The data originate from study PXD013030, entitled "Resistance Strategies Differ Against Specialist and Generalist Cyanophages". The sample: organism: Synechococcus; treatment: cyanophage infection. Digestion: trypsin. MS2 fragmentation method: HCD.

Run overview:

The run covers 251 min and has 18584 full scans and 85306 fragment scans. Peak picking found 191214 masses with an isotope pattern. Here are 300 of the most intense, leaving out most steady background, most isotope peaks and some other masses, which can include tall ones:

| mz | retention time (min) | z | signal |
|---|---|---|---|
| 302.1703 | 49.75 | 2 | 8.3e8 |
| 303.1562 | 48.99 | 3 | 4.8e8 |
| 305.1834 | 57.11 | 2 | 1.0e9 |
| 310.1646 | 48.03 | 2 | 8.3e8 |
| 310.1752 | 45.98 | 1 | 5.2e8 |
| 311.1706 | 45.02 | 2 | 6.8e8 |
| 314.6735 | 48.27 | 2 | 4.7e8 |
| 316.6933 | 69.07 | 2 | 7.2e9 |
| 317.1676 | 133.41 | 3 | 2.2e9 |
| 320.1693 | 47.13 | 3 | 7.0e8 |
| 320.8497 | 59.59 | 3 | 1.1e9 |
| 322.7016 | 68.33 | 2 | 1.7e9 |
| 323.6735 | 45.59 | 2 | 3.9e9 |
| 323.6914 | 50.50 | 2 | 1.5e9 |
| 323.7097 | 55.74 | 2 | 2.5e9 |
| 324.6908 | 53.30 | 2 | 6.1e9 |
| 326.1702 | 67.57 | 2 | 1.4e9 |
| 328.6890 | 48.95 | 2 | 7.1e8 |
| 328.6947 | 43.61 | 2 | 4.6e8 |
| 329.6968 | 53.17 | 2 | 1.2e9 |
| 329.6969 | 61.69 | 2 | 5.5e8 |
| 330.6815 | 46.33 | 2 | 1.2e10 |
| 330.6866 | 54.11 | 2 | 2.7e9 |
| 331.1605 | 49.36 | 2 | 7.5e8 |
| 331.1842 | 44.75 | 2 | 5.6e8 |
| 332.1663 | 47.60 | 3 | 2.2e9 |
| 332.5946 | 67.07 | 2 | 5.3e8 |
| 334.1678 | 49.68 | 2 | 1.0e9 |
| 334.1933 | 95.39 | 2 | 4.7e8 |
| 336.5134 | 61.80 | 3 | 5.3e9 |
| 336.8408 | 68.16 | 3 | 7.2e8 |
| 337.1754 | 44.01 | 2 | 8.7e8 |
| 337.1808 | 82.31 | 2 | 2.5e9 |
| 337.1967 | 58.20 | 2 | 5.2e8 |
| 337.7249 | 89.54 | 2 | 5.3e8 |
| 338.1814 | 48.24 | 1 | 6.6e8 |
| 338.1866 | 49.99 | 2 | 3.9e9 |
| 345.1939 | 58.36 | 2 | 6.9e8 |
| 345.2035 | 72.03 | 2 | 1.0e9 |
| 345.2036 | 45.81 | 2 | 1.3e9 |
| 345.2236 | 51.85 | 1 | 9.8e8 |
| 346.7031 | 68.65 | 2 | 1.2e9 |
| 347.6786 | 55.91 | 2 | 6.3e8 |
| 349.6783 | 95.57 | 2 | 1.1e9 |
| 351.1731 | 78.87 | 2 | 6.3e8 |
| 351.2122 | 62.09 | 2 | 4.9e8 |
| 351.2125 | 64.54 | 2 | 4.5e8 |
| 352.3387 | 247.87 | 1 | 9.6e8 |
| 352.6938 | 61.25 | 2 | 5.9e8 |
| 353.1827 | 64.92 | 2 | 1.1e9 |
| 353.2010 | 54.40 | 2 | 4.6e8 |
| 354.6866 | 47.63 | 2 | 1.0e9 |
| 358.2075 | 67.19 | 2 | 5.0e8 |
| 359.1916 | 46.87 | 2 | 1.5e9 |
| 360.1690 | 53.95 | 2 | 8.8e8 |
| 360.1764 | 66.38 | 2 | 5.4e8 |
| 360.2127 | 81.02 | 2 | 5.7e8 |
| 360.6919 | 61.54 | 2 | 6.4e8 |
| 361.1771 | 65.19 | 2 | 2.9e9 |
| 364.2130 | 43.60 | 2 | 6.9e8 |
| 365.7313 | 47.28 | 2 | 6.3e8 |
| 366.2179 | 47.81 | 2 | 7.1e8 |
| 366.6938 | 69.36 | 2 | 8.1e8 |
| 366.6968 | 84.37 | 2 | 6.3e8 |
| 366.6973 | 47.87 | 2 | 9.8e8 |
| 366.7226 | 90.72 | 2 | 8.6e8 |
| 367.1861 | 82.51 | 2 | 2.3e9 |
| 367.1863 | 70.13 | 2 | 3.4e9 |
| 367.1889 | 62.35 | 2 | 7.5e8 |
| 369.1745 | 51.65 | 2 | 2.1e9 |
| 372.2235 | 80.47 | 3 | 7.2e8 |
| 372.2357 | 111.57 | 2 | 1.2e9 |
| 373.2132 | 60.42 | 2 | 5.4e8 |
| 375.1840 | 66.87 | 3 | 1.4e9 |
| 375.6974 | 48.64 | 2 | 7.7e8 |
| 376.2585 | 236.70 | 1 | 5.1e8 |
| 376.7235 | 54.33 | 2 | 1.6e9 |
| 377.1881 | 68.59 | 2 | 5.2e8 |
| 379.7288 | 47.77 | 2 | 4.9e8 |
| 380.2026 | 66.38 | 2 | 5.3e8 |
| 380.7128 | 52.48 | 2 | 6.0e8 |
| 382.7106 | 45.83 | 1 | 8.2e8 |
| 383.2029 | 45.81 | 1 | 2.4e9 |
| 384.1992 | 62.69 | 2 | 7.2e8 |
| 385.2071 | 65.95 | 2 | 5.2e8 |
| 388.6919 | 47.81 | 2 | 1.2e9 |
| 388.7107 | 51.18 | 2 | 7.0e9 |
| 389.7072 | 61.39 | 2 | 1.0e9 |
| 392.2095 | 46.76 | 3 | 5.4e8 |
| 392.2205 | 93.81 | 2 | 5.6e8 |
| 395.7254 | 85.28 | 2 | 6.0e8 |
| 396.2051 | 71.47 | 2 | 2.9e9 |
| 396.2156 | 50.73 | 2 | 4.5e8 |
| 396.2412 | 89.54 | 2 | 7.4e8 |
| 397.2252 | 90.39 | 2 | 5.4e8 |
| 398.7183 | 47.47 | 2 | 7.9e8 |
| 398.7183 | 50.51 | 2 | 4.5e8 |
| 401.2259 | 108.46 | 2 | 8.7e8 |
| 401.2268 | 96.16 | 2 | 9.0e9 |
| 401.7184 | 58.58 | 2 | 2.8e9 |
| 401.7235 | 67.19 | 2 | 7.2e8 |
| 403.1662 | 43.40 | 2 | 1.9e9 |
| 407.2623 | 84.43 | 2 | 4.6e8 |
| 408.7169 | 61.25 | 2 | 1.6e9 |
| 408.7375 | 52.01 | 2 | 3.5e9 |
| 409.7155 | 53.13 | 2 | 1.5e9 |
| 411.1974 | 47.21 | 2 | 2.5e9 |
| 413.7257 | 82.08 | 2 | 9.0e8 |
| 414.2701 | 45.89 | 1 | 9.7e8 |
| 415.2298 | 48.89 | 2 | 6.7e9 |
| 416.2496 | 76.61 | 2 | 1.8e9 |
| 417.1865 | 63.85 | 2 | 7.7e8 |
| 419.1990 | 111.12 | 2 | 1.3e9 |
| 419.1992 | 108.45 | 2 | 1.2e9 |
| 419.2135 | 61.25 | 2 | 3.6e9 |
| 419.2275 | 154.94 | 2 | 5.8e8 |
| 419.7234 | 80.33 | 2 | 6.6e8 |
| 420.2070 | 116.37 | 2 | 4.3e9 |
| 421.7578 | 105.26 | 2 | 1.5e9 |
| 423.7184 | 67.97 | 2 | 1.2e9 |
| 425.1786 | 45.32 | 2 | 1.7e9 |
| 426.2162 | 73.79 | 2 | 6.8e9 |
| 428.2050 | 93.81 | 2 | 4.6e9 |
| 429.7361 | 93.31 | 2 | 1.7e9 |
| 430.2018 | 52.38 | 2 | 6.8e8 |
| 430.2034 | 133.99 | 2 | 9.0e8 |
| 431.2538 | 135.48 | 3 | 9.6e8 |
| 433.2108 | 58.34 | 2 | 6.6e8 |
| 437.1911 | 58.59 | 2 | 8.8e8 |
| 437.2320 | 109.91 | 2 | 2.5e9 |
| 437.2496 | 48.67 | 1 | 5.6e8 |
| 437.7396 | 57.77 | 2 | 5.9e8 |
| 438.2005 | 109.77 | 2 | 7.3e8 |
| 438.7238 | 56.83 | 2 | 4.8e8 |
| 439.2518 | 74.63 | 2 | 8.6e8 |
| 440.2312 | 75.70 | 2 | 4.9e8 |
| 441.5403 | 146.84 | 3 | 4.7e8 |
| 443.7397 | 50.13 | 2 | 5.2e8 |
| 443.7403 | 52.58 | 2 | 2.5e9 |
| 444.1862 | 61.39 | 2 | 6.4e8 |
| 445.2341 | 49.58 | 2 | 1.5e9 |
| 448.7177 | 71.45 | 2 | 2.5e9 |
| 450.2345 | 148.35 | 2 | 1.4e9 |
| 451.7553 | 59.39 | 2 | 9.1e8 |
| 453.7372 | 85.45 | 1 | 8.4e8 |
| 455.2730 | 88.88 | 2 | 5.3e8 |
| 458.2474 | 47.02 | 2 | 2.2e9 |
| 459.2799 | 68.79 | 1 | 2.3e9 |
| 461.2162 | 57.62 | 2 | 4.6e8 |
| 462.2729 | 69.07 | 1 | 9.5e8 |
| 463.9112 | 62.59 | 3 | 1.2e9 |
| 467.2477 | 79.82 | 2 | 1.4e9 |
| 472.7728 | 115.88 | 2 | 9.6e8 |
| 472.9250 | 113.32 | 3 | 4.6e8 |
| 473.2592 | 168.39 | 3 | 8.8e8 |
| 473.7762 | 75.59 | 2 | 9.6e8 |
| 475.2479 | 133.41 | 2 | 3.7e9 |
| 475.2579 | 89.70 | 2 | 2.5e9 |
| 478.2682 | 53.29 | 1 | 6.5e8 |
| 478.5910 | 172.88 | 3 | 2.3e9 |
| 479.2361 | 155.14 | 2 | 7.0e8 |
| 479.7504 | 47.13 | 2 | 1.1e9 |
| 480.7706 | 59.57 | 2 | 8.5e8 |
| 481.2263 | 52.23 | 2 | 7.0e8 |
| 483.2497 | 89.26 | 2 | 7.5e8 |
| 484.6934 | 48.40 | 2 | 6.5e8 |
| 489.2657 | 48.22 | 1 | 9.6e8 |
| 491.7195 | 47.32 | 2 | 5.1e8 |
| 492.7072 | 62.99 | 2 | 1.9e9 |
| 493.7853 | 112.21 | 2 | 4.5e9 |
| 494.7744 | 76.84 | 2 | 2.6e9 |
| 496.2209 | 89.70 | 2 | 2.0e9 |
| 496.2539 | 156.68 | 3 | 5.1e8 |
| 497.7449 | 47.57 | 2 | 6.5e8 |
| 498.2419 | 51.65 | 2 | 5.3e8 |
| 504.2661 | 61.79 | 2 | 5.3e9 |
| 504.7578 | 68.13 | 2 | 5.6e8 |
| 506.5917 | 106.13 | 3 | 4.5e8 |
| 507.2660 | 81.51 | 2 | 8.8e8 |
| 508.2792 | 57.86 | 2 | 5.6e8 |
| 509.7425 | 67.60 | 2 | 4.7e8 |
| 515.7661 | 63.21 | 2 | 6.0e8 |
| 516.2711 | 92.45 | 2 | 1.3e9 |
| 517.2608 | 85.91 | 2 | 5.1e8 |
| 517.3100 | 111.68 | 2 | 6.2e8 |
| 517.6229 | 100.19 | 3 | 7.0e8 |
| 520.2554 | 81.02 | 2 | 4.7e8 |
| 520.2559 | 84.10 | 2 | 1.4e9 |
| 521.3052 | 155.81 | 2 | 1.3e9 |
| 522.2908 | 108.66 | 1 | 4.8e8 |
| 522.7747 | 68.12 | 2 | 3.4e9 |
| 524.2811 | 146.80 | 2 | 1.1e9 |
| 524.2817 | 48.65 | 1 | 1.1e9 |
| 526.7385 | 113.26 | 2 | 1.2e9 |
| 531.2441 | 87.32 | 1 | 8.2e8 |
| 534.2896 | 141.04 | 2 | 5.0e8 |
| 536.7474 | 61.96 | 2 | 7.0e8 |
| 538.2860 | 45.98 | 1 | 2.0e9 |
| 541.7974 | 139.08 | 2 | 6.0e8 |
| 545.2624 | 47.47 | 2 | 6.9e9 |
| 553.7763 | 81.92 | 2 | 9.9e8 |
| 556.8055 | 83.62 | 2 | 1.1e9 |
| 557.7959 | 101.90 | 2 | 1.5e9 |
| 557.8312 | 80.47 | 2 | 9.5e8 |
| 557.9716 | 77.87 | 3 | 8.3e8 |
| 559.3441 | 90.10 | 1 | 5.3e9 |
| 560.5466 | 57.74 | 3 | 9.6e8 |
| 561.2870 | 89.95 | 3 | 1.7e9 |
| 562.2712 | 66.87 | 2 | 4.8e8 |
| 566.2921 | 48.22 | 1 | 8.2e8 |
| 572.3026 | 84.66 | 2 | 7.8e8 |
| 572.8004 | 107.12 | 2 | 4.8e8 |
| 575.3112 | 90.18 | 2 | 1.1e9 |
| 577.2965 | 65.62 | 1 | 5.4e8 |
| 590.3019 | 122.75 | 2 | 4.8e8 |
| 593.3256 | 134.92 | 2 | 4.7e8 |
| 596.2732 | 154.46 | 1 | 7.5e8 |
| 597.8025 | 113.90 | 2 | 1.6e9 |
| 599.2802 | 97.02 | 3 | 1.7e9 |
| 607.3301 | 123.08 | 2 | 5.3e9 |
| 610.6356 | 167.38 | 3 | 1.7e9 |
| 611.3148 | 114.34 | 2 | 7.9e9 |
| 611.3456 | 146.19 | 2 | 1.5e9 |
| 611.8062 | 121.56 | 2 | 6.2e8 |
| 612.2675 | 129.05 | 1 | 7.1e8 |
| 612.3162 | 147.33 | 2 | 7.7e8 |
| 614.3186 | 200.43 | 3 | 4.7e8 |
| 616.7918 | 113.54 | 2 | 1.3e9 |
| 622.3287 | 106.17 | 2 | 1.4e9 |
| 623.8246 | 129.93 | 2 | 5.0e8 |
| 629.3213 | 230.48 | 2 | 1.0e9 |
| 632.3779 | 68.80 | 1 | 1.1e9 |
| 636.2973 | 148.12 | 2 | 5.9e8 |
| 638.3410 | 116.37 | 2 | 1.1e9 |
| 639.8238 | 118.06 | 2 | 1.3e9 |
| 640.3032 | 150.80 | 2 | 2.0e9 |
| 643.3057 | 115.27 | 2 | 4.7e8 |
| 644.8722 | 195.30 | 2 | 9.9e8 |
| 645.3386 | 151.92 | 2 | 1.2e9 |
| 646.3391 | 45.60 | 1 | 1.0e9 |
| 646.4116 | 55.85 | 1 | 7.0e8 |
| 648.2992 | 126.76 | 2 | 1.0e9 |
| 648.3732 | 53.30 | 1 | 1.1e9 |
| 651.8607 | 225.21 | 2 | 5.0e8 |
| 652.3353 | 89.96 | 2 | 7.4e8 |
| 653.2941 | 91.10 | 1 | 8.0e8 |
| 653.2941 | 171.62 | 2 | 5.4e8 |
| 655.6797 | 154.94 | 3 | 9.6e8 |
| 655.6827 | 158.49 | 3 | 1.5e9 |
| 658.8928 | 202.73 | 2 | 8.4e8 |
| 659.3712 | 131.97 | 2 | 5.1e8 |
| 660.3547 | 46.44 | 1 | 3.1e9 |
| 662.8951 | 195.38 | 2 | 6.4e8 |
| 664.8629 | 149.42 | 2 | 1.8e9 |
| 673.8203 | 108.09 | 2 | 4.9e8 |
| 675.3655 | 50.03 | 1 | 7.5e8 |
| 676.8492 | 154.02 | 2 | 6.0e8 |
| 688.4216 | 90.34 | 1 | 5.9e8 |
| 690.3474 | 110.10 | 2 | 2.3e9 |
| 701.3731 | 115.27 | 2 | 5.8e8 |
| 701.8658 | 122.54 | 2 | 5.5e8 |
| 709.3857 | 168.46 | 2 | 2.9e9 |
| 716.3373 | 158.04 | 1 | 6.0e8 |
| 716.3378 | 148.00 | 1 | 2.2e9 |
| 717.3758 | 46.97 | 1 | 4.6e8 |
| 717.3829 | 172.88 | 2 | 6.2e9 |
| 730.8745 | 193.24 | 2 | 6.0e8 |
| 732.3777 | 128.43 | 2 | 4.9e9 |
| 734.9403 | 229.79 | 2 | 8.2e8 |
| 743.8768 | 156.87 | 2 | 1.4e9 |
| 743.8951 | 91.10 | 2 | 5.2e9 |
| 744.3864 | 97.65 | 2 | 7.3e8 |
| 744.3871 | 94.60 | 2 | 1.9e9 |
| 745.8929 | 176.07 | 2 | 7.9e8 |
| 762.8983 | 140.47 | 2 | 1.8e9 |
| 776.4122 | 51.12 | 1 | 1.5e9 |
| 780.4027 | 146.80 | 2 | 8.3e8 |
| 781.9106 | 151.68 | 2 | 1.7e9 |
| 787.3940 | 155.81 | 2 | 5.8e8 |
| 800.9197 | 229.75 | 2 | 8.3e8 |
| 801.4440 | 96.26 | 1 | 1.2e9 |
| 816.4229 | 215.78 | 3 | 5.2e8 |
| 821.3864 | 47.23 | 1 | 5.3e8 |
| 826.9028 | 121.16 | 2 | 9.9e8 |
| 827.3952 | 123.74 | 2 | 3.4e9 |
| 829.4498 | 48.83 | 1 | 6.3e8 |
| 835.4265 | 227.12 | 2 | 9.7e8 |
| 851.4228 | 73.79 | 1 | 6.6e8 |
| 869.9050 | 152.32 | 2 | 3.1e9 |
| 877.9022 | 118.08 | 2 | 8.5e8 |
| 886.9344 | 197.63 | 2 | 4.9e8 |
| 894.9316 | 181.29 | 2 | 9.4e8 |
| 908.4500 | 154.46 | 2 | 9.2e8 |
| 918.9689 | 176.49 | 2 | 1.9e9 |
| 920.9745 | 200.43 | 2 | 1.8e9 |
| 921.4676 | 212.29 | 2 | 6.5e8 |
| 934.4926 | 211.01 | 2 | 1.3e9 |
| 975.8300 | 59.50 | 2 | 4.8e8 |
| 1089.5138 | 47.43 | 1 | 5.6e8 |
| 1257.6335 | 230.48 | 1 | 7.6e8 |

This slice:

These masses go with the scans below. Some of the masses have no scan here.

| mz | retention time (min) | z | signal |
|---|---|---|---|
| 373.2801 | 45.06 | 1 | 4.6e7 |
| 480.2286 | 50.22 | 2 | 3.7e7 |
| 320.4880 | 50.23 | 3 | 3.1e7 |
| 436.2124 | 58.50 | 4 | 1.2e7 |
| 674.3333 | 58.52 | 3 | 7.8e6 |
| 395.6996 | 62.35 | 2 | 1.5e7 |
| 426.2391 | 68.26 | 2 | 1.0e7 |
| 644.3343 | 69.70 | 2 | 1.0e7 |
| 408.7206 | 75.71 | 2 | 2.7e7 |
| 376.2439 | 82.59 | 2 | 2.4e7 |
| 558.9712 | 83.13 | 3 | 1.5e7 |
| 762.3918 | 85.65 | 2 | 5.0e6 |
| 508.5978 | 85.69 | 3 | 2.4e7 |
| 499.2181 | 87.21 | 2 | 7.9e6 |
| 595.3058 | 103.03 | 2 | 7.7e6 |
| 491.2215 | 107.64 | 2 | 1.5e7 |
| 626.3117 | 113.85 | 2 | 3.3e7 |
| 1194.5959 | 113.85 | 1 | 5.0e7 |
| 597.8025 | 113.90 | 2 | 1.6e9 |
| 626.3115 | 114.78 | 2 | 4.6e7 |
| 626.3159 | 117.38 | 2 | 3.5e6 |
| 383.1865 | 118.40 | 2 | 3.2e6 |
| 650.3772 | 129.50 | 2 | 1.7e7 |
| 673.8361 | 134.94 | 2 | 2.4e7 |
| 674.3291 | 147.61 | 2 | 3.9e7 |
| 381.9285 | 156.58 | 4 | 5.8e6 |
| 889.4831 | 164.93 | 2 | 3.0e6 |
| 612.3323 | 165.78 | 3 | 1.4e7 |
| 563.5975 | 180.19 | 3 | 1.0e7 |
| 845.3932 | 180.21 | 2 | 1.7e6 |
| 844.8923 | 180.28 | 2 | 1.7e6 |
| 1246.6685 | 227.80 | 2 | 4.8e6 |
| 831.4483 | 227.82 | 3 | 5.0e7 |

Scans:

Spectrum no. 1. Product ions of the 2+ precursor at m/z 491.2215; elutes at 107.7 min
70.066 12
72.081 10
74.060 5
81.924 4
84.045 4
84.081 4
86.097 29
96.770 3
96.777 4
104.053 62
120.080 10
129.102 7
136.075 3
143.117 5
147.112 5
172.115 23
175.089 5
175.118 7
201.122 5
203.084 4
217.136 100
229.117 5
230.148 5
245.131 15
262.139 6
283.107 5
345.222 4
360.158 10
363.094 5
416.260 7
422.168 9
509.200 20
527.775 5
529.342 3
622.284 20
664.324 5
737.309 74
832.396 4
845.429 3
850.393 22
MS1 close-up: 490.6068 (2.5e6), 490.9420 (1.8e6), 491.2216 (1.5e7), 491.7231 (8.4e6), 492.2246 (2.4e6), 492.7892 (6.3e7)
Putative peptide: MLDLSC(cam)DK
ID confidence: 99%
Fragment matches:
147.112: y1+
262.139: y2+
422.168: y3+
509.200: y4+
622.284: y5+
737.309: y6+
850.393: y7+
245.131: b2+
360.158: b3+
129.102: y1-H2O+
217.136: a2+
201.122: LS internal
229.117: LD internal
363.094: SC(cam)D internal
84.081: imm. K-NH3
86.097: imm. L/I
104.053: imm. M

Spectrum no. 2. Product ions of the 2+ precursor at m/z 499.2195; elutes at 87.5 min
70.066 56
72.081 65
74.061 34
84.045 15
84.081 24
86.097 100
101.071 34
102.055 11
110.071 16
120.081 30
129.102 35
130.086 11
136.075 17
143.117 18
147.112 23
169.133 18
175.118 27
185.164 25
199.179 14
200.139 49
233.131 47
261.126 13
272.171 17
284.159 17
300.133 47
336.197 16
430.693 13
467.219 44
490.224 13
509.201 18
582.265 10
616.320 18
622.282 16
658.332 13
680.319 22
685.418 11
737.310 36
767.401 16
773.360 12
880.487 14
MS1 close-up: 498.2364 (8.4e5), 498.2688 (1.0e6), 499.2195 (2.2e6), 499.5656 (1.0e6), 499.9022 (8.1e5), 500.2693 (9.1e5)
Compared with scan 1, this peptide measures about 16.00 Da heavier. The peaks in common include that scan's y1+, y4+, y5+ and y6+. Shifted by that mass: that scan's b2+ to 261.126.
Putative peptide: M(ox)LDLSC(cam)DK
ID confidence: 99%
Fragment matches:
147.112: y1+
509.201: y4+
622.282: y5+
737.310: y6+
261.126: b2+
129.102: y1-H2O+
130.086: y1-NH3+
233.131: a2+
467.219: precursor-CH4SO++
84.081: imm. K-NH3
86.097: imm. L/I

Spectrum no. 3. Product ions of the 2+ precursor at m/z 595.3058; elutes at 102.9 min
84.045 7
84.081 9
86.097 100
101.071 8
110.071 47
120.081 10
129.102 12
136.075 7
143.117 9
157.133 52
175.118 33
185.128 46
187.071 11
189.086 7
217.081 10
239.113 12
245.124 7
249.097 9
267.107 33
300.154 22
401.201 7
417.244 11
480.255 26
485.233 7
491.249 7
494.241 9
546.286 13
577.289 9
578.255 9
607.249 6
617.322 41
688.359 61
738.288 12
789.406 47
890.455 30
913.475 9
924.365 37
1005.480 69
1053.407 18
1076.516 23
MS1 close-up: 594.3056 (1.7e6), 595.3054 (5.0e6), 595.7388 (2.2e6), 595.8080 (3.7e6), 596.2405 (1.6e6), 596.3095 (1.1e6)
Putative peptide: LADTTAAELER
ID confidence: 99%
Fragment matches:
175.118: y1+
417.244: y3+
546.286: y4+
617.322: y5+
688.359: y6+
789.406: y7+
890.455: y8+
1005.480: y9+
1076.516: y10+
185.128: b2+
300.154: b3+
401.201: b4+
494.241: y9-H2O++
157.133: a2+
187.071: AD internal
189.086: DT-CO internal
217.081: DT internal
84.045: imm. E-H2O
86.097: imm. L/I

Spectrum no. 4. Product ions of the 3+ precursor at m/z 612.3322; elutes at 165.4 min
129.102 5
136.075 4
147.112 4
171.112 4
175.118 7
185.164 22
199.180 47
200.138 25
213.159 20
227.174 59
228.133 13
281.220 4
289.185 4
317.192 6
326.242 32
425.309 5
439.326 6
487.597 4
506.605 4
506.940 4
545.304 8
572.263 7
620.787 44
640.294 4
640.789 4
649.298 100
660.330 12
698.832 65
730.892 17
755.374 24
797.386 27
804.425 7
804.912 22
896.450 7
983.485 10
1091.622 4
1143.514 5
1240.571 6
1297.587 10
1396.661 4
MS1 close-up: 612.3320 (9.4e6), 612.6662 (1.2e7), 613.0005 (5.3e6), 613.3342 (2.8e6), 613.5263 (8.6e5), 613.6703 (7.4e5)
Putative peptide: no reliable match

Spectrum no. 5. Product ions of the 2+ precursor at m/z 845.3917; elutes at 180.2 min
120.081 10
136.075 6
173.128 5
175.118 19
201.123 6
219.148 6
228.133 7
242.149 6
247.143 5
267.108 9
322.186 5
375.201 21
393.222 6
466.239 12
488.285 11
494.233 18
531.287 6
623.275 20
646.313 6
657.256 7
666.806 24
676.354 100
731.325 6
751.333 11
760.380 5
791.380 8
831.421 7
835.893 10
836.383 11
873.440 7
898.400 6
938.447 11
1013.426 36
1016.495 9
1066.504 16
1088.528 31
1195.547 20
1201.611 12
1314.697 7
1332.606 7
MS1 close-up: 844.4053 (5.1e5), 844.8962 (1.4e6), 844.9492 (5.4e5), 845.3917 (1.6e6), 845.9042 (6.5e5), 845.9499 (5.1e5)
Putative peptide: GGIEHEQFDPWAFR picked at isotope +1
ID confidence: 99%
Fragment matches:
175.118: y1+
322.186: y2+
393.222: y3+
676.354: y5+
791.380: y6+
938.447: y7+
1066.504: y8+
1195.547: y9+
1332.606: y10+
666.806: y10++
731.325: y11++
228.133: b3+
494.233: b5+
623.275: b6+
751.333: b7+
898.400: b8+
1013.426: b9+
466.239: a5+
835.893: precursor-H2O++
836.383: precursor-NH3++
267.108: EH internal
120.081: imm. F

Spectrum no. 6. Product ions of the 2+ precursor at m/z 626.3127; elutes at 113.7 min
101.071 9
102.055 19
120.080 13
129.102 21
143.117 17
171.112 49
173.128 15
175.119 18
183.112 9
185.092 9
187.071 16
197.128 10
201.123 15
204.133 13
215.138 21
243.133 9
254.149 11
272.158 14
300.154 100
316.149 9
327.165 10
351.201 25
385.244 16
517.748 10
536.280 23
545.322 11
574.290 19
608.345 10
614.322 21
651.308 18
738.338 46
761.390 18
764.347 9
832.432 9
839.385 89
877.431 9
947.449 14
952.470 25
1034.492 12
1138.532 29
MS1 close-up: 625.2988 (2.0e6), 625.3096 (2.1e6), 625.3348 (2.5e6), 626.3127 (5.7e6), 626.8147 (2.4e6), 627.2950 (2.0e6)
Putative peptide: no confident match

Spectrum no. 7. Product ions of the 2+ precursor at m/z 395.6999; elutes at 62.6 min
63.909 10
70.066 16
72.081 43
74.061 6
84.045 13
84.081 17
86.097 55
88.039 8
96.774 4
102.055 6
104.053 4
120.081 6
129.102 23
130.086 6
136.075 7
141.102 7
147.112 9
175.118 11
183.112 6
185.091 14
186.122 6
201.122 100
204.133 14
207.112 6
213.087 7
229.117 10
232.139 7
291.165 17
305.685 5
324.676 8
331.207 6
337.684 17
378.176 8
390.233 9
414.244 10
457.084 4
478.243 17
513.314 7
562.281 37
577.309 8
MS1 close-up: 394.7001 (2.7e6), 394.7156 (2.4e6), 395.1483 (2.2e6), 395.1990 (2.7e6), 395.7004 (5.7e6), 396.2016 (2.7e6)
Putative peptide: no reliable match

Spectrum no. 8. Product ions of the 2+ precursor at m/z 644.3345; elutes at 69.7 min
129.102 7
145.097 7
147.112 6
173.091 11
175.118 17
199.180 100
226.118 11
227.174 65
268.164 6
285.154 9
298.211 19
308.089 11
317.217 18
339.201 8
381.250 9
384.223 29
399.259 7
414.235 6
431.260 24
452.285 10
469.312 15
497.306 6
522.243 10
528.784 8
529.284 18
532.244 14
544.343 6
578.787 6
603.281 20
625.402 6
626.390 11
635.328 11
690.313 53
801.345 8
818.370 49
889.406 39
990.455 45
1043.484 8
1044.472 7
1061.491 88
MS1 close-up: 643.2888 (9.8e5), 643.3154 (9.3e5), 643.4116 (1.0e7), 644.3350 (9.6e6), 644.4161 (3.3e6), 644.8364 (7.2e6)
Putative peptide: LIATAQSANQDR
ID confidence: 99%
Fragment matches:
175.118: y1+
532.244: y4+
603.281: y5+
690.313: y6+
818.370: y7+
889.406: y8+
990.455: y9+
1061.491: y10+
227.174: b2+
298.211: b3+
399.259: b4+
801.345: y7-NH3+
1043.484: y10-H2O+
1044.472: y10-NH3+
522.243: y10-H2O++
578.787: y11-H2O++
381.250: b4-H2O+
452.285: b5-H2O+
199.180: a2+
635.328: precursor-H2O++
145.097: AT-CO internal
173.091: AT internal

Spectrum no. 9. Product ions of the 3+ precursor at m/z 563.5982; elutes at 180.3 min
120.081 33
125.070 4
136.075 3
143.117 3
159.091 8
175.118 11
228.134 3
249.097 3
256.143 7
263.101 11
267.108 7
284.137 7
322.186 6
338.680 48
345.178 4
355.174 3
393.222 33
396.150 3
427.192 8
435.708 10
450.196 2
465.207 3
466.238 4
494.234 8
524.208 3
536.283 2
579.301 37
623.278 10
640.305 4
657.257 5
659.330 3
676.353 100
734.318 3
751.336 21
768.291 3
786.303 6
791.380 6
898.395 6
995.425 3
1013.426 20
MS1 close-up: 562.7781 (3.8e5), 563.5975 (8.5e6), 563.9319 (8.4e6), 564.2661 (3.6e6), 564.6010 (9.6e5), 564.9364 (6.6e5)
Putative peptide: GGIEHEQFDPWAFR
ID confidence: 99%
Fragment matches:
175.118: y1+
322.186: y2+
393.222: y3+
579.301: y4+
676.353: y5+
338.680: y5++
791.380: y6+
228.134: b3+
494.234: b5+
623.278: b6+
751.336: b7+
898.395: b8+
1013.426: b9+
659.330: y5-NH3+
995.425: b9-H2O+
466.238: a5+
249.097: EH-H2O internal
256.143: PW-CO internal
263.101: FD internal
267.108: EH internal
284.137: PW internal
355.174: PWA internal
396.150: EHE internal
524.208: EHEQ internal
120.081: imm. F
159.091: imm. W

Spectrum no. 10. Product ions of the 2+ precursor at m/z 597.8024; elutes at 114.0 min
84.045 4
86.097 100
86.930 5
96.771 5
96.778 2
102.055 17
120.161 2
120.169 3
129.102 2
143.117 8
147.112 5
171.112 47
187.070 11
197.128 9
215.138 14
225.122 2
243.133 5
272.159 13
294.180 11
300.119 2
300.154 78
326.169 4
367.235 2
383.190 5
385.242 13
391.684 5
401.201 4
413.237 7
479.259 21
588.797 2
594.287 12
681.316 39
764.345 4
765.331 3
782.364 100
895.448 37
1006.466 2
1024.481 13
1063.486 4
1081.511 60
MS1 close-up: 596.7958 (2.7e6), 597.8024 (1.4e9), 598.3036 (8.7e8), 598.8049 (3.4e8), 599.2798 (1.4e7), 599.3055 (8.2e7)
Putative peptide: IGEITSDGQFK
ID confidence: 99%
Fragment matches:
147.112: y1+
294.180: y2+
479.259: y4+
594.287: y5+
681.316: y6+
782.364: y7+
391.684: y7++
895.448: y8+
1024.481: y9+
1081.511: y10+
171.112: b2+
300.154: b3+
413.237: b4+
129.102: y1-H2O+
765.331: y7-NH3+
143.117: a2+
272.159: a3+
385.242: a4+
588.797: precursor-H2O++
187.070: GE internal
197.128: IT-H2O internal
215.138: IT internal
225.122: EI-H2O internal
243.133: EI internal
401.201: GEIT internal
84.045: imm. E-H2O
86.097: imm. L/I
102.055: imm. E

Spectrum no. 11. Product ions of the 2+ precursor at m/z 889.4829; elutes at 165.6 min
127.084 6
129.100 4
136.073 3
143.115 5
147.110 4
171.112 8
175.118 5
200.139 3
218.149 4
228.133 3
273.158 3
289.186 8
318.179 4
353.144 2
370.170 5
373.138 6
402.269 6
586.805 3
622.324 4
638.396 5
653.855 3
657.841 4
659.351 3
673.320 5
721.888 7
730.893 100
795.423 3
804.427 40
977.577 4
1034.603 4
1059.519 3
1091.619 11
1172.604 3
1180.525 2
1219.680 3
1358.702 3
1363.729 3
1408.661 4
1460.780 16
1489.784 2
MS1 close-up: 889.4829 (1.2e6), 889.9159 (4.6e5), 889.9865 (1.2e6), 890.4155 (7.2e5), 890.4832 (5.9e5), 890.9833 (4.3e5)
Putative peptide: AVFPGSQGGPLEHVIAAK
ID confidence: 99%
Fragment matches:
147.110: y1+
218.149: y2+
289.186: y3+
402.269: y4+
638.396: y6+
977.577: y9+
1034.603: y10+
1091.619: y11+
1219.680: y12+
653.855: y13++
1363.729: y14+
1460.780: y15+
730.893: y15++
804.427: y16++
171.112: b2+
318.179: b3+
1489.784: b15+
200.139: y2-H2O+
721.888: y15-H2O++
795.423: y16-H2O++
143.115: a2+
370.170: PGSQ internal

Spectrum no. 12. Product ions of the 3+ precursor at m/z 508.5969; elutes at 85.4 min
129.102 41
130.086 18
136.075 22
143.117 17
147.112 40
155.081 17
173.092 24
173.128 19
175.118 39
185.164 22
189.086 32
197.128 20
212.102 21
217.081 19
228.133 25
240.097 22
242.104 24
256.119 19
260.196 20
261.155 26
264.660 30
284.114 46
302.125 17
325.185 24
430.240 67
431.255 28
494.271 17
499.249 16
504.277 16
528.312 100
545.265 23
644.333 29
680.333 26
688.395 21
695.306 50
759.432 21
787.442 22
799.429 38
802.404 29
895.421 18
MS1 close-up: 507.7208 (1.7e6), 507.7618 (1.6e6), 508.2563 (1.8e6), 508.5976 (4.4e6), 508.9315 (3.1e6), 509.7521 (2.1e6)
Putative peptide: ATAHIGETNTPGLGGK
ID confidence: 99%
Fragment matches:
147.112: y1+
261.155: y3+
431.255: y5+
528.312: y6+
264.660: y6++
173.092: b2+
494.271: b5+
680.333: b7+
895.421: b9+
129.102: y1-H2O+
130.086: y1-NH3+
155.081: b2-H2O+
228.133: GLG internal
325.185: PGLG internal

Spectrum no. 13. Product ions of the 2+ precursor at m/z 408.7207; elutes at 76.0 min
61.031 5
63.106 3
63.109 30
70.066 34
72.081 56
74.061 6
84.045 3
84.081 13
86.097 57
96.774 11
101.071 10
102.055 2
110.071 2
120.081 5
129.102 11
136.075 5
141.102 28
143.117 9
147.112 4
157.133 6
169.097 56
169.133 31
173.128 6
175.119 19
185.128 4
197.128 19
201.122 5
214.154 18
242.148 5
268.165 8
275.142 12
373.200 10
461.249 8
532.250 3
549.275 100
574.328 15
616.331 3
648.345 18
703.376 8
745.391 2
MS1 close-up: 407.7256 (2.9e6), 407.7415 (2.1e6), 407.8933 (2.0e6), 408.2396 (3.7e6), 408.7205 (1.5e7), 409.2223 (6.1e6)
Putative peptide: APVPNYR
ID confidence: 90%
Fragment matches:
175.119: y1+
549.275: y4+
275.142: y4++
648.345: y5+
745.391: y6+
373.200: y6++
169.097: b2+
268.165: b3+
532.250: y4-NH3+
461.249: b5-H2O+
141.102: a2+
169.133: PV-CO internal
197.128: PV internal
70.066: imm. P
72.081: imm. V
136.075: imm. Y

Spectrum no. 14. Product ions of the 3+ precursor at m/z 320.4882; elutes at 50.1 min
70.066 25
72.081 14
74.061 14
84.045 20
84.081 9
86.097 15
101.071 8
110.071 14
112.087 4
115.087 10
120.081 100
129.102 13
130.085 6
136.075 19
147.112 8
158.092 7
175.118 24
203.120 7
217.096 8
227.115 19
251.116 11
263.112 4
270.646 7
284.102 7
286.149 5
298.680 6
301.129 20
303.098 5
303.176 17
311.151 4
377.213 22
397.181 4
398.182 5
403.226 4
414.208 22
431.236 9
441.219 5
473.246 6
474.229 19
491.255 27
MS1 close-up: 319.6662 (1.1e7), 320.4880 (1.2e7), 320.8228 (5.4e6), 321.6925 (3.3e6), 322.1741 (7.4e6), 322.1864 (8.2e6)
Putative peptide: YHPMQQR
ID confidence: 85%
Fragment matches:
175.118: y1+
303.176: y2+
431.236: y3+
301.129: b2+
398.182: b3+
158.092: y1-NH3+
286.149: y2-NH3+
414.208: y3-NH3+
70.066: imm. P
84.045: imm. Q-NH3
101.071: imm. Q
110.071: imm. H
112.087: imm. R-NH3
136.075: imm. Y

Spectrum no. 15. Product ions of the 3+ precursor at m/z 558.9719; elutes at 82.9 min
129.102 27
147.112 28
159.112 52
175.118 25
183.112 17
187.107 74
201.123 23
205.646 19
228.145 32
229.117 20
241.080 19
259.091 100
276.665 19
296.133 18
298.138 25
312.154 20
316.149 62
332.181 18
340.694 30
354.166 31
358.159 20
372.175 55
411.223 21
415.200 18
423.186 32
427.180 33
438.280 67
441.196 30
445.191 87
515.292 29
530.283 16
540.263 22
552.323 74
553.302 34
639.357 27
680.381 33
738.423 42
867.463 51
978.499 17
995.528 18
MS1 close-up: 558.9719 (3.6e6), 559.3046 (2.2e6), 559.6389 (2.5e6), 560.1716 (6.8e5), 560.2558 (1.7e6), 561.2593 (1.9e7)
Putative peptide: RAPLNQQEVQNHIK
ID confidence: 99%
Fragment matches:
147.112: y1+
639.357: y5+
738.423: y6+
867.463: y7+
995.528: y8+
228.145: b2+
438.280: b4+
552.323: b5+
276.665: b5++
680.381: b6+
340.694: b6++
129.102: y1-H2O+
978.499: y8-NH3+
332.181: b6-NH3++

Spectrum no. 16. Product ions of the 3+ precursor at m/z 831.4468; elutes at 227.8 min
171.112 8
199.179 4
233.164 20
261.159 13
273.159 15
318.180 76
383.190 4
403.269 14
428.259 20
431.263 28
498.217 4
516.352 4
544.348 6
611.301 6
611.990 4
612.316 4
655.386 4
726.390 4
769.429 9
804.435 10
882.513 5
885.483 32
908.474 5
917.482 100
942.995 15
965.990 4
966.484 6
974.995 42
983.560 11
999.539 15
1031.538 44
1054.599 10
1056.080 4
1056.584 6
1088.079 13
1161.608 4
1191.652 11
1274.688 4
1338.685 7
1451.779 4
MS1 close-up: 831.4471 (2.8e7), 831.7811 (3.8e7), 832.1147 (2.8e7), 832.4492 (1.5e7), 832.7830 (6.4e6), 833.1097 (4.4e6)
Putative peptide: no reliable match

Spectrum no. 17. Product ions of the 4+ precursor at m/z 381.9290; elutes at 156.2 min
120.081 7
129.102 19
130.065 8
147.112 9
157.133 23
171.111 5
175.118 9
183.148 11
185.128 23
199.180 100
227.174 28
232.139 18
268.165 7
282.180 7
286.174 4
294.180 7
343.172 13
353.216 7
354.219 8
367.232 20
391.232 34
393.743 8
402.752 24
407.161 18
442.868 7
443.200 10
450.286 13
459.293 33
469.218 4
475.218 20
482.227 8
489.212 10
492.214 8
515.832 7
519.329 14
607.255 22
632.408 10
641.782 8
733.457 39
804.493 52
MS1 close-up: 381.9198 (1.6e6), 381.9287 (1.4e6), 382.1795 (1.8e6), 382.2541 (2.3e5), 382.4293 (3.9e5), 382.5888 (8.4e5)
Putative peptide: none found

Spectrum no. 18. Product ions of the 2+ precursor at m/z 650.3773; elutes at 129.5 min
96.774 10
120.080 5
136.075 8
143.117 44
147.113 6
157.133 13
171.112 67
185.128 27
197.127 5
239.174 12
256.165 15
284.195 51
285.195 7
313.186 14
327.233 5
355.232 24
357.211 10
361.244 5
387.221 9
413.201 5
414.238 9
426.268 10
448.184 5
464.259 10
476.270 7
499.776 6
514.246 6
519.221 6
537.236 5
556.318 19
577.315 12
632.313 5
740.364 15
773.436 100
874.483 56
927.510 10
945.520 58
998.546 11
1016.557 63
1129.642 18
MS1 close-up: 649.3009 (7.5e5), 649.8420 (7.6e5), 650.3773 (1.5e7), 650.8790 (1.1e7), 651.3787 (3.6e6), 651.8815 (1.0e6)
Putative peptide: AVIAATPVTDTIK
ID confidence: 99%
Fragment matches:
147.113: y1+
361.244: y3+
476.270: y4+
577.315: y5+
773.436: y7+
387.221: y7++
874.483: y8+
945.520: y9+
1016.557: y10+
1129.642: y11+
171.112: b2+
284.195: b3+
355.232: b4+
426.268: b5+
927.510: y9-H2O+
464.259: y9-H2O++
998.546: y10-H2O+
499.776: y10-H2O++
556.318: y11-H2O++
143.117: a2+
157.133: IA-CO internal
185.128: IA internal
197.127: PV internal
256.165: IAA internal
357.211: IAAT internal
413.201: PVTD internal
514.246: PVTDT internal

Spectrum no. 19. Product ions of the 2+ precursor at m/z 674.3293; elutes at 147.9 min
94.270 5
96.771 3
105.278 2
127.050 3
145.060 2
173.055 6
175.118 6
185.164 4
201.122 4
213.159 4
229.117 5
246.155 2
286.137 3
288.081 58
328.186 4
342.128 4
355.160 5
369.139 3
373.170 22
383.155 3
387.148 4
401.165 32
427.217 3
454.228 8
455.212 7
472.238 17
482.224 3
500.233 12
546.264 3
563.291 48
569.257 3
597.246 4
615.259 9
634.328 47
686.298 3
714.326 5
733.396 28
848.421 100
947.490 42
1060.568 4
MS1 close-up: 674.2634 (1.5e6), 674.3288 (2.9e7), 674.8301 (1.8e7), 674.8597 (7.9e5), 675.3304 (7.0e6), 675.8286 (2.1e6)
Putative peptide: N(deam)GDLVDVAPGYAR
ID confidence: 99%
Fragment matches:
175.118: y1+
246.155: y2+
563.291: y5+
634.328: y6+
733.396: y7+
848.421: y8+
947.490: y9+
1060.568: y10+
173.055: b2+
288.081: b3+
401.165: b4+
500.233: b5+
615.259: b6+
714.326: b7+
546.264: y5-NH3+
383.155: b4-H2O+
482.224: b5-H2O+
597.246: b6-H2O+
145.060: a2+
373.170: a4+
472.238: a5+
185.164: LV-CO internal
201.122: DL-CO internal
213.159: LV internal
229.117: DL internal
286.137: GDL internal
328.186: DLV internal

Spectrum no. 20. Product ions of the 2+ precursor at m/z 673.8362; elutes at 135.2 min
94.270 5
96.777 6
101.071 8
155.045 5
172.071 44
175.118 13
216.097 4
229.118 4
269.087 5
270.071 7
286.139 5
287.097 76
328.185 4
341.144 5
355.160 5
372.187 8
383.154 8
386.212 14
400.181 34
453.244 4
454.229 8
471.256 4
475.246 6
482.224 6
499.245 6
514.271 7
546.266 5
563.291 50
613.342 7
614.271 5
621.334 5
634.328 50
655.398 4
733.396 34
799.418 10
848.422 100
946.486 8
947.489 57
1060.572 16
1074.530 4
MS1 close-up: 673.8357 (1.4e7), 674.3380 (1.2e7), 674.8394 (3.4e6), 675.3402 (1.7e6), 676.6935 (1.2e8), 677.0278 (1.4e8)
Relative to scan 19, the neutral mass is about 0.99 Da lighter. Shared peaks include scan 19's y1+, y5+, y6+, y7+, y8+, y9+ and y10+. Moved by the same mass: that scan's b2+ to 172.071, b3+ to 287.097, b4+ to 400.181, b5+ to 499.245, b6+ to 614.271.
Putative peptide: NGDLVDVAPGYAR
ID confidence: 99%
Fragment matches:
175.118: y1+
563.291: y5+
634.328: y6+
733.396: y7+
848.422: y8+
947.489: y9+
1060.572: y10+
172.071: b2+
287.097: b3+
400.181: b4+
499.245: b5+
614.271: b6+
546.266: y5-NH3+
155.045: b2-NH3+
269.087: b3-H2O+
270.071: b3-NH3+
383.154: b4-NH3+
482.224: b5-NH3+
372.187: a4+
471.256: a5+
229.118: DL internal
286.139: GDL internal
328.185: DLV internal

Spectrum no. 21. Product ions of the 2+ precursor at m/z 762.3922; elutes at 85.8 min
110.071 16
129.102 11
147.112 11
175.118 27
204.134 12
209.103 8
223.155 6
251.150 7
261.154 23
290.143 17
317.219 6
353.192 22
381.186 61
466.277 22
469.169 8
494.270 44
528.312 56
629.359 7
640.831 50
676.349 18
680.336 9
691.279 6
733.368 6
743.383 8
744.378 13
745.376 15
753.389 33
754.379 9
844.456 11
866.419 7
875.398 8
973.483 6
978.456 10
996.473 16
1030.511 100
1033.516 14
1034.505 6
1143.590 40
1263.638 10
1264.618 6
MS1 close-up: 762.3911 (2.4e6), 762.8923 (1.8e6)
The same neutral mass as scan 12, in a different charge state and at about the same time. Shared peaks include that scan's b5+, b7+, y1+, y3+ and y6+.
Putative peptide: ATAHIGETNTPGLGGK
ID confidence: 99%
Fragment matches:
147.112: y1+
204.134: y2+
261.154: y3+
528.312: y6+
629.359: y7+
844.456: y9+
973.483: y10+
1030.511: y11+
1143.590: y12+
640.831: y13++
676.349: y14++
381.186: b4+
494.270: b5+
680.336: b7+
996.473: b10+
1263.638: b13+
129.102: y1-H2O+
978.456: b10-H2O+
353.192: a4+
466.277: a5+
753.389: precursor-H2O++
209.103: AH internal
223.155: HI-CO internal
251.150: HI internal
110.071: imm. H

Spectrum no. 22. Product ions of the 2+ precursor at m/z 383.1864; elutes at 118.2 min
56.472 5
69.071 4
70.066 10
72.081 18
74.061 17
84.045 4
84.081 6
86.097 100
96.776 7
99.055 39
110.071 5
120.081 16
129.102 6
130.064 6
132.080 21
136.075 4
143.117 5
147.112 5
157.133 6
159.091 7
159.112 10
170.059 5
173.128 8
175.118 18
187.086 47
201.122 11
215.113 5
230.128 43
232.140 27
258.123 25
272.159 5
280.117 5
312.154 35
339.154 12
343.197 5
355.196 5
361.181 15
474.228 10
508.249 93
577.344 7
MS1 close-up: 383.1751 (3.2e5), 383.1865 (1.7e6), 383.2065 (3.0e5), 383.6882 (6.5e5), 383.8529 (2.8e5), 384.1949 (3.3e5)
Putative peptide: not identified

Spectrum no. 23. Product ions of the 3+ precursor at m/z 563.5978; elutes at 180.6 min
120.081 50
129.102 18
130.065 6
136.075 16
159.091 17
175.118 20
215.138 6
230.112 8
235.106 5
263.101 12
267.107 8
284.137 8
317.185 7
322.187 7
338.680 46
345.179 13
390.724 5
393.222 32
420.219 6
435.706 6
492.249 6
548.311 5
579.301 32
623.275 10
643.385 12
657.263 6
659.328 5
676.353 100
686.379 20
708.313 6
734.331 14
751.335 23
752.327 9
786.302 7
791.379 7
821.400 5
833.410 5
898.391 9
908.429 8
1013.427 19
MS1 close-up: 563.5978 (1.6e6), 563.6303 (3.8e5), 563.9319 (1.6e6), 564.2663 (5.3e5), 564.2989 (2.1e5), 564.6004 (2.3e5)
Same precursor as scan 9 and at about the same time. The peaks in common include scan 9's b9+, y1+, y2+, y3+, y4+, y5+, y5++ and y6+.
Putative peptide: GGIEHEQFDPWAFR
ID confidence: 99%
Fragment matches:
175.118: y1+
322.187: y2+
393.222: y3+
579.301: y4+
676.353: y5+
338.680: y5++
791.379: y6+
623.275: b6+
751.335: b7+
1013.427: b9+
659.328: y5-NH3+
235.106: FD-CO internal
263.101: FD internal
267.107: EH internal
284.137: PW internal
120.081: imm. F
159.091: imm. W

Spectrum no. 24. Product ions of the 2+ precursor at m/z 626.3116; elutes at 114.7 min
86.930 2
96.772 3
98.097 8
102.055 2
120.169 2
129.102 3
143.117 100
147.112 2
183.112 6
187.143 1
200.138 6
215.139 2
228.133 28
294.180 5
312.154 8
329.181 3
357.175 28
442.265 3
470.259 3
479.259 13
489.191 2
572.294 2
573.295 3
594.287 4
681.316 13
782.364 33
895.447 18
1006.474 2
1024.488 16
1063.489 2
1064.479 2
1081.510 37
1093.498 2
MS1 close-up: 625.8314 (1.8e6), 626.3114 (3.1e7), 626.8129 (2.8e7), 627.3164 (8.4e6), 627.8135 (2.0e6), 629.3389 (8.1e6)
Relative to scan 10, the neutral mass is about 57.02 Da heavier. The peaks in common include that scan's y2+, y4+, y5+, y6+, y7+, y8+, y9+ and y10+. Shifted by that mass: scan 10's b2+ to 228.133, b3+ to 357.175, b4+ to 470.259.
Putative peptide: (cam)-IGEITSDGQFK
ID confidence: 55%
Fragment matches:
147.112: y1+
294.180: y2+
479.259: y4+
594.287: y5+
681.316: y6+
782.364: y7+
895.447: y8+
1024.488: y9+
1081.510: y10+
228.133: b2+
357.175: b3+
470.259: b4+
129.102: y1-H2O+
1006.474: y9-H2O+
1064.479: y10-NH3+
143.117: a1+
200.138: a2+
329.181: a3+
442.265: a4+
187.143: IT-CO internal
215.139: IT internal
102.055: imm. E

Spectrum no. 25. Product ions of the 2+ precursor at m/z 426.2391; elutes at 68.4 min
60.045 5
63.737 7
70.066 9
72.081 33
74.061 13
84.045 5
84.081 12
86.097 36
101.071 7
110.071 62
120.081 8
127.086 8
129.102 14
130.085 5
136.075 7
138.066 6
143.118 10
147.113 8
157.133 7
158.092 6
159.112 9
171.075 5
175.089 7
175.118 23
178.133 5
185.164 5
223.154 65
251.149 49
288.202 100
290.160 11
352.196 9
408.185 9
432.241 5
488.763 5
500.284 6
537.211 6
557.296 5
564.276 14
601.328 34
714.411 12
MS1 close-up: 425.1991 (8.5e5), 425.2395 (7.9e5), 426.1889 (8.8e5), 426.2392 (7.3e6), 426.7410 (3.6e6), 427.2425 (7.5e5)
Putative peptide: TLHDPIR
ID confidence: 25%
Next best: TLHPDIR, probability 10%
Fragment matches, assuming the first:
175.118: y1+
288.202: y2+
500.284: y4+
352.196: b3+
564.276: b5+
158.092: y1-NH3+
74.061: a1+
223.154: LH-CO internal
251.149: LH internal
70.066: imm. P
86.097: imm. L/I
110.071: imm. H

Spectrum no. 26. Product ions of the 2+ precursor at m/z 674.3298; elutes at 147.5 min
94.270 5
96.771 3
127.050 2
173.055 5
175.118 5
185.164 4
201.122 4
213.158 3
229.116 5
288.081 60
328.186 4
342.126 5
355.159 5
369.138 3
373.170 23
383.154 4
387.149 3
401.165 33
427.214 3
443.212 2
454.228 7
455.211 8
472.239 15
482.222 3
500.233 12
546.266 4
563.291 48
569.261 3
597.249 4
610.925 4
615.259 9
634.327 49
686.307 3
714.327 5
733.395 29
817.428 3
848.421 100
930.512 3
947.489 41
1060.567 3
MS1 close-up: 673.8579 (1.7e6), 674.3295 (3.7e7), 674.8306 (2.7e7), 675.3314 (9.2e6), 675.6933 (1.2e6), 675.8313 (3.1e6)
Same precursor as scan 19 and at about the same time. The peaks in common include that scan's b7+, y1+, y5+, y6+, y7+, y8+, y9+ and y10+.
Putative peptide: N(deam)GDLVDVAPGYAR
ID confidence: 99%
Fragment matches:
175.118: y1+
563.291: y5+
634.327: y6+
733.395: y7+
848.421: y8+
947.489: y9+
1060.567: y10+
173.055: b2+
288.081: b3+
401.165: b4+
500.233: b5+
615.259: b6+
714.327: b7+
546.266: y5-NH3+
383.154: b4-H2O+
482.222: b5-H2O+
597.249: b6-H2O+
373.170: a4+
472.239: a5+
185.164: LV-CO internal
201.122: DL-CO internal
213.158: LV internal
229.116: DL internal
328.186: DLV internal
443.212: DLVD internal

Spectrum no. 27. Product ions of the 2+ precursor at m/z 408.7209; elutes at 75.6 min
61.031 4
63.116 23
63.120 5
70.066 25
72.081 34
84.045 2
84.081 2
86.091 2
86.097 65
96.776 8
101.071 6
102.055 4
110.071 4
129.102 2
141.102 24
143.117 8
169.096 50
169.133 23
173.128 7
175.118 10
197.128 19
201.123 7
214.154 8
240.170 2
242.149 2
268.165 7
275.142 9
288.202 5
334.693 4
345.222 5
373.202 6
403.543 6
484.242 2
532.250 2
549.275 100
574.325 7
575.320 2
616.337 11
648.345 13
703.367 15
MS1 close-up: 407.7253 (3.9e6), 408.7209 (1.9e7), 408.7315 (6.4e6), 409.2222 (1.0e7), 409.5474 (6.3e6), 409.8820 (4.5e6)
Same precursor as scan 13 and at about the same time. Shared peaks include that scan's b2+, b3+, y1+, y4+, y4++, y5+ and y6++.
Putative peptide: APVPNYR
ID confidence: 95%
Fragment matches:
175.118: y1+
549.275: y4+
275.142: y4++
648.345: y5+
373.202: y6++
169.096: b2+
268.165: b3+
532.250: y4-NH3+
141.102: a2+
240.170: a3+
169.133: PV-CO internal
197.128: PV internal
70.066: imm. P
72.081: imm. V

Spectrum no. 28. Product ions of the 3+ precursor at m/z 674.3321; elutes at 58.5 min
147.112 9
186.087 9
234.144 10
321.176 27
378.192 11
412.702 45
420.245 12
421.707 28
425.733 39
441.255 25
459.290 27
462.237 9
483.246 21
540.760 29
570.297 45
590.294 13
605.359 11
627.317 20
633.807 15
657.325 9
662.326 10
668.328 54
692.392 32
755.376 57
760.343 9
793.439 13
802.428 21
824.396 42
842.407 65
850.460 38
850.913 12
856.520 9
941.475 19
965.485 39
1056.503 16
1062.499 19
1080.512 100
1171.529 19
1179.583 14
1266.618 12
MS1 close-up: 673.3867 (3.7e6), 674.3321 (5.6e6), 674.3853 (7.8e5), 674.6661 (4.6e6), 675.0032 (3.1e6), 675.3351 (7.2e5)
Putative peptide: RGQVEGQSVDDGTSK(cam)VSSK
ID confidence: 90%
Fragment matches:
147.112: y1+
234.144: y2+
321.176: y3+
420.245: y4+
605.359: y5+
692.392: y6+
793.439: y7+
850.460: y8+
425.733: y8++
965.485: y9+
483.246: y9++
1080.512: y10+
540.760: y10++
1179.583: y11+
590.294: y11++
1266.618: y12+
633.807: y12++
441.255: b4+
570.297: b5+
627.317: b6+
755.376: b7+
378.192: b7++
842.407: b8+
421.707: b8++
941.475: b9+
1056.503: b10+
1171.529: b11+
850.913: b16++
1062.499: y10-H2O+
824.396: b8-H2O+
412.702: b8-H2O++
462.237: b9-H2O++
668.328: precursor-H2O+++
186.087: GQ internal

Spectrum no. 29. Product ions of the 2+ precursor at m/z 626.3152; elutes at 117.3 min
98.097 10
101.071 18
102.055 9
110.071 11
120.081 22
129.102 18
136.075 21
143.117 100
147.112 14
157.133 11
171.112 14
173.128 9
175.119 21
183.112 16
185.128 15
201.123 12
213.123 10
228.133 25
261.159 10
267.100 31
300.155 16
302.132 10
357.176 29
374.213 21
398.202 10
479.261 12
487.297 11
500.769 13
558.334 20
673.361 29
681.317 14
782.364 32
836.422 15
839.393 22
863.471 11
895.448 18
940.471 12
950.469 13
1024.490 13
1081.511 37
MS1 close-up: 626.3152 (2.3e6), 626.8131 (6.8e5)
Compared with scan 10, this peptide measures about 57.03 Da heavier. The peaks in common include scan 10's y1+, y4+, y6+, y7+, y8+, y9+ and y10+. Moved by the same mass: that scan's b2+ to 228.133, b3+ to 357.176.
Putative peptide: (cam)-IGEITSDGQFK
ID confidence: 85%
Fragment matches:
147.112: y1+
479.261: y4+
681.317: y6+
782.364: y7+
895.448: y8+
1024.490: y9+
1081.511: y10+
171.112: b1+
228.133: b2+
357.176: b3+
129.102: y1-H2O+
143.117: a1+
300.155: GEI internal
101.071: imm. Q
102.055: imm. E
120.081: imm. F

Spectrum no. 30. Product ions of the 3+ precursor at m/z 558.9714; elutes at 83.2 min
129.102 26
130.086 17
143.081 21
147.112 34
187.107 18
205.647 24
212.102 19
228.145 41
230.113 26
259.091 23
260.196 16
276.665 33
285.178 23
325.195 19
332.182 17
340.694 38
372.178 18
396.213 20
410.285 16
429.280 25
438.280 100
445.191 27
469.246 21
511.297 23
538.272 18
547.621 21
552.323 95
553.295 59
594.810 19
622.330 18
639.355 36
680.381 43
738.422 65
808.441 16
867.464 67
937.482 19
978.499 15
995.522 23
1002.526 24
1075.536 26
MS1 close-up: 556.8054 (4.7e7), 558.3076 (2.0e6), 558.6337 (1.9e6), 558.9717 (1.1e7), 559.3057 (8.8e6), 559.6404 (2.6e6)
The same precursor as scan 15 and at about the same time. Shared peaks include that scan's b5++, b6+, b6++, y1+, y5+, y6+, y7+ and y8+.
Putative peptide: RAPLNQQEVQNHIK
ID confidence: 99%
Fragment matches:
147.112: y1+
260.196: y2+
511.297: y4+
639.355: y5+
738.422: y6+
867.464: y7+
995.522: y8+
228.145: b2+
325.195: b3+
438.280: b4+
552.323: b5+
276.665: b5++
680.381: b6+
340.694: b6++
808.441: b7+
937.482: b8+
469.246: b8++
129.102: y1-H2O+
130.086: y1-NH3+
622.330: y5-NH3+
978.499: y8-NH3+
332.182: b6-NH3++
396.213: b7-NH3++
410.285: a4+
553.295: precursor-NH3+++

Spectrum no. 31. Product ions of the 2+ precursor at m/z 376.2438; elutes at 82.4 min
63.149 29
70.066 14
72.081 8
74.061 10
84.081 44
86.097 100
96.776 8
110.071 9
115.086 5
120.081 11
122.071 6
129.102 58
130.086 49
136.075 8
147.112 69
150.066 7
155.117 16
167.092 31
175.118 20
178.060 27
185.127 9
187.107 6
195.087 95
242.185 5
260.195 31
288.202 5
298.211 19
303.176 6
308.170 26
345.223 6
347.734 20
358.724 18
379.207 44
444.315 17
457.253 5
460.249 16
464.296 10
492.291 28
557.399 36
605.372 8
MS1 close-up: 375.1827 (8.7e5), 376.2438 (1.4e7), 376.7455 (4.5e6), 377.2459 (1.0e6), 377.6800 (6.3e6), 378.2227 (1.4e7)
Putative peptide: GHLAILK
ID confidence: 99%
Fragment matches:
147.112: y1+
260.195: y2+
444.315: y4+
557.399: y5+
347.734: y6++
195.087: b2+
308.170: b3+
379.207: b4+
492.291: b5+
605.372: b6+
129.102: y1-H2O+
130.086: y1-NH3+
242.185: y2-H2O+
167.092: a2+
464.296: a5+
185.127: LA internal
298.211: LAI internal
84.081: imm. K-NH3
86.097: imm. L/I
110.071: imm. H

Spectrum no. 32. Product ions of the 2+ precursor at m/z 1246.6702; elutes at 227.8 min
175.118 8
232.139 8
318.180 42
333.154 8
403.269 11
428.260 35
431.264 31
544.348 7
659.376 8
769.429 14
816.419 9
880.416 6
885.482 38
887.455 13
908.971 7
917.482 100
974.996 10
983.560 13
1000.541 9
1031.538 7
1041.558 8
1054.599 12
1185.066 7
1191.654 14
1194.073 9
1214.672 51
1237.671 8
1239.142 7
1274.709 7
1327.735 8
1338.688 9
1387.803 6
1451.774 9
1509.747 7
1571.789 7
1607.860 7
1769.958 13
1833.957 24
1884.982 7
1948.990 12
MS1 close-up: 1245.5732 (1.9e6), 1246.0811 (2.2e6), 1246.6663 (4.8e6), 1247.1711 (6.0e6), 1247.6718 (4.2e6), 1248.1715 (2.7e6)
Putative peptide: no reliable match

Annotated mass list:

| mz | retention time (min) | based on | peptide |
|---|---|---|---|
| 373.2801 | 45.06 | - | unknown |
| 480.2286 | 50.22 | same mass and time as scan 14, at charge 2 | YHPMQQR |
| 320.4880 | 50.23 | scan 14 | YHPMQQR |
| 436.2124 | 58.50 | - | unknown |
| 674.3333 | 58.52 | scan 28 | RGQVEGQSVDDGTSK(cam)VSSK |
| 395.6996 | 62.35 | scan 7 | unknown |
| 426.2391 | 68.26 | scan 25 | TLHDPIR (only a guess) |
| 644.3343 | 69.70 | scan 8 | LIATAQSANQDR |
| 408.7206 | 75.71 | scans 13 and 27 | APVPNYR |
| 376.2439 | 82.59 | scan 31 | GHLAILK |
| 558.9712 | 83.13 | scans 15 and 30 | RAPLNQQEVQNHIK |
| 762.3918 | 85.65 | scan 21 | ATAHIGETNTPGLGGK |
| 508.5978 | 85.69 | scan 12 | ATAHIGETNTPGLGGK |
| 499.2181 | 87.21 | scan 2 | M(ox)LDLSC(cam)DK |
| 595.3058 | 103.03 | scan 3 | LADTTAAELER |
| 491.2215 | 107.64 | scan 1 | MLDLSC(cam)DK |
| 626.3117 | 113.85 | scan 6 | unknown |
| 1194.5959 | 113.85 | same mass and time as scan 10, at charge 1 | IGEITSDGQFK |
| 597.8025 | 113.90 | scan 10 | IGEITSDGQFK |
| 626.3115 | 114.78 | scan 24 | (cam)-IGEITSDGQFK (uncertain) |
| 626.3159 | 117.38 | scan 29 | (cam)-IGEITSDGQFK |
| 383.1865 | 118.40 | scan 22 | unknown |
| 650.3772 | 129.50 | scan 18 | AVIAATPVTDTIK |
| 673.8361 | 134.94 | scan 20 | NGDLVDVAPGYAR |
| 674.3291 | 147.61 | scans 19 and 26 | N(deam)GDLVDVAPGYAR |
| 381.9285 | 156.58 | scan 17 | unknown |
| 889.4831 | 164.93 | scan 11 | AVFPGSQGGPLEHVIAAK |
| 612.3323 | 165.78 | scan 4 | unknown |
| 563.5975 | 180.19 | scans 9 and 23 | GGIEHEQFDPWAFR |
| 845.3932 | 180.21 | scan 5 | GGIEHEQFDPWAFR picked at isotope +1 |
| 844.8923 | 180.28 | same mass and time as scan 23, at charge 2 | GGIEHEQFDPWAFR |
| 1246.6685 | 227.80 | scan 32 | unknown |
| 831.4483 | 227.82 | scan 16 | unknown |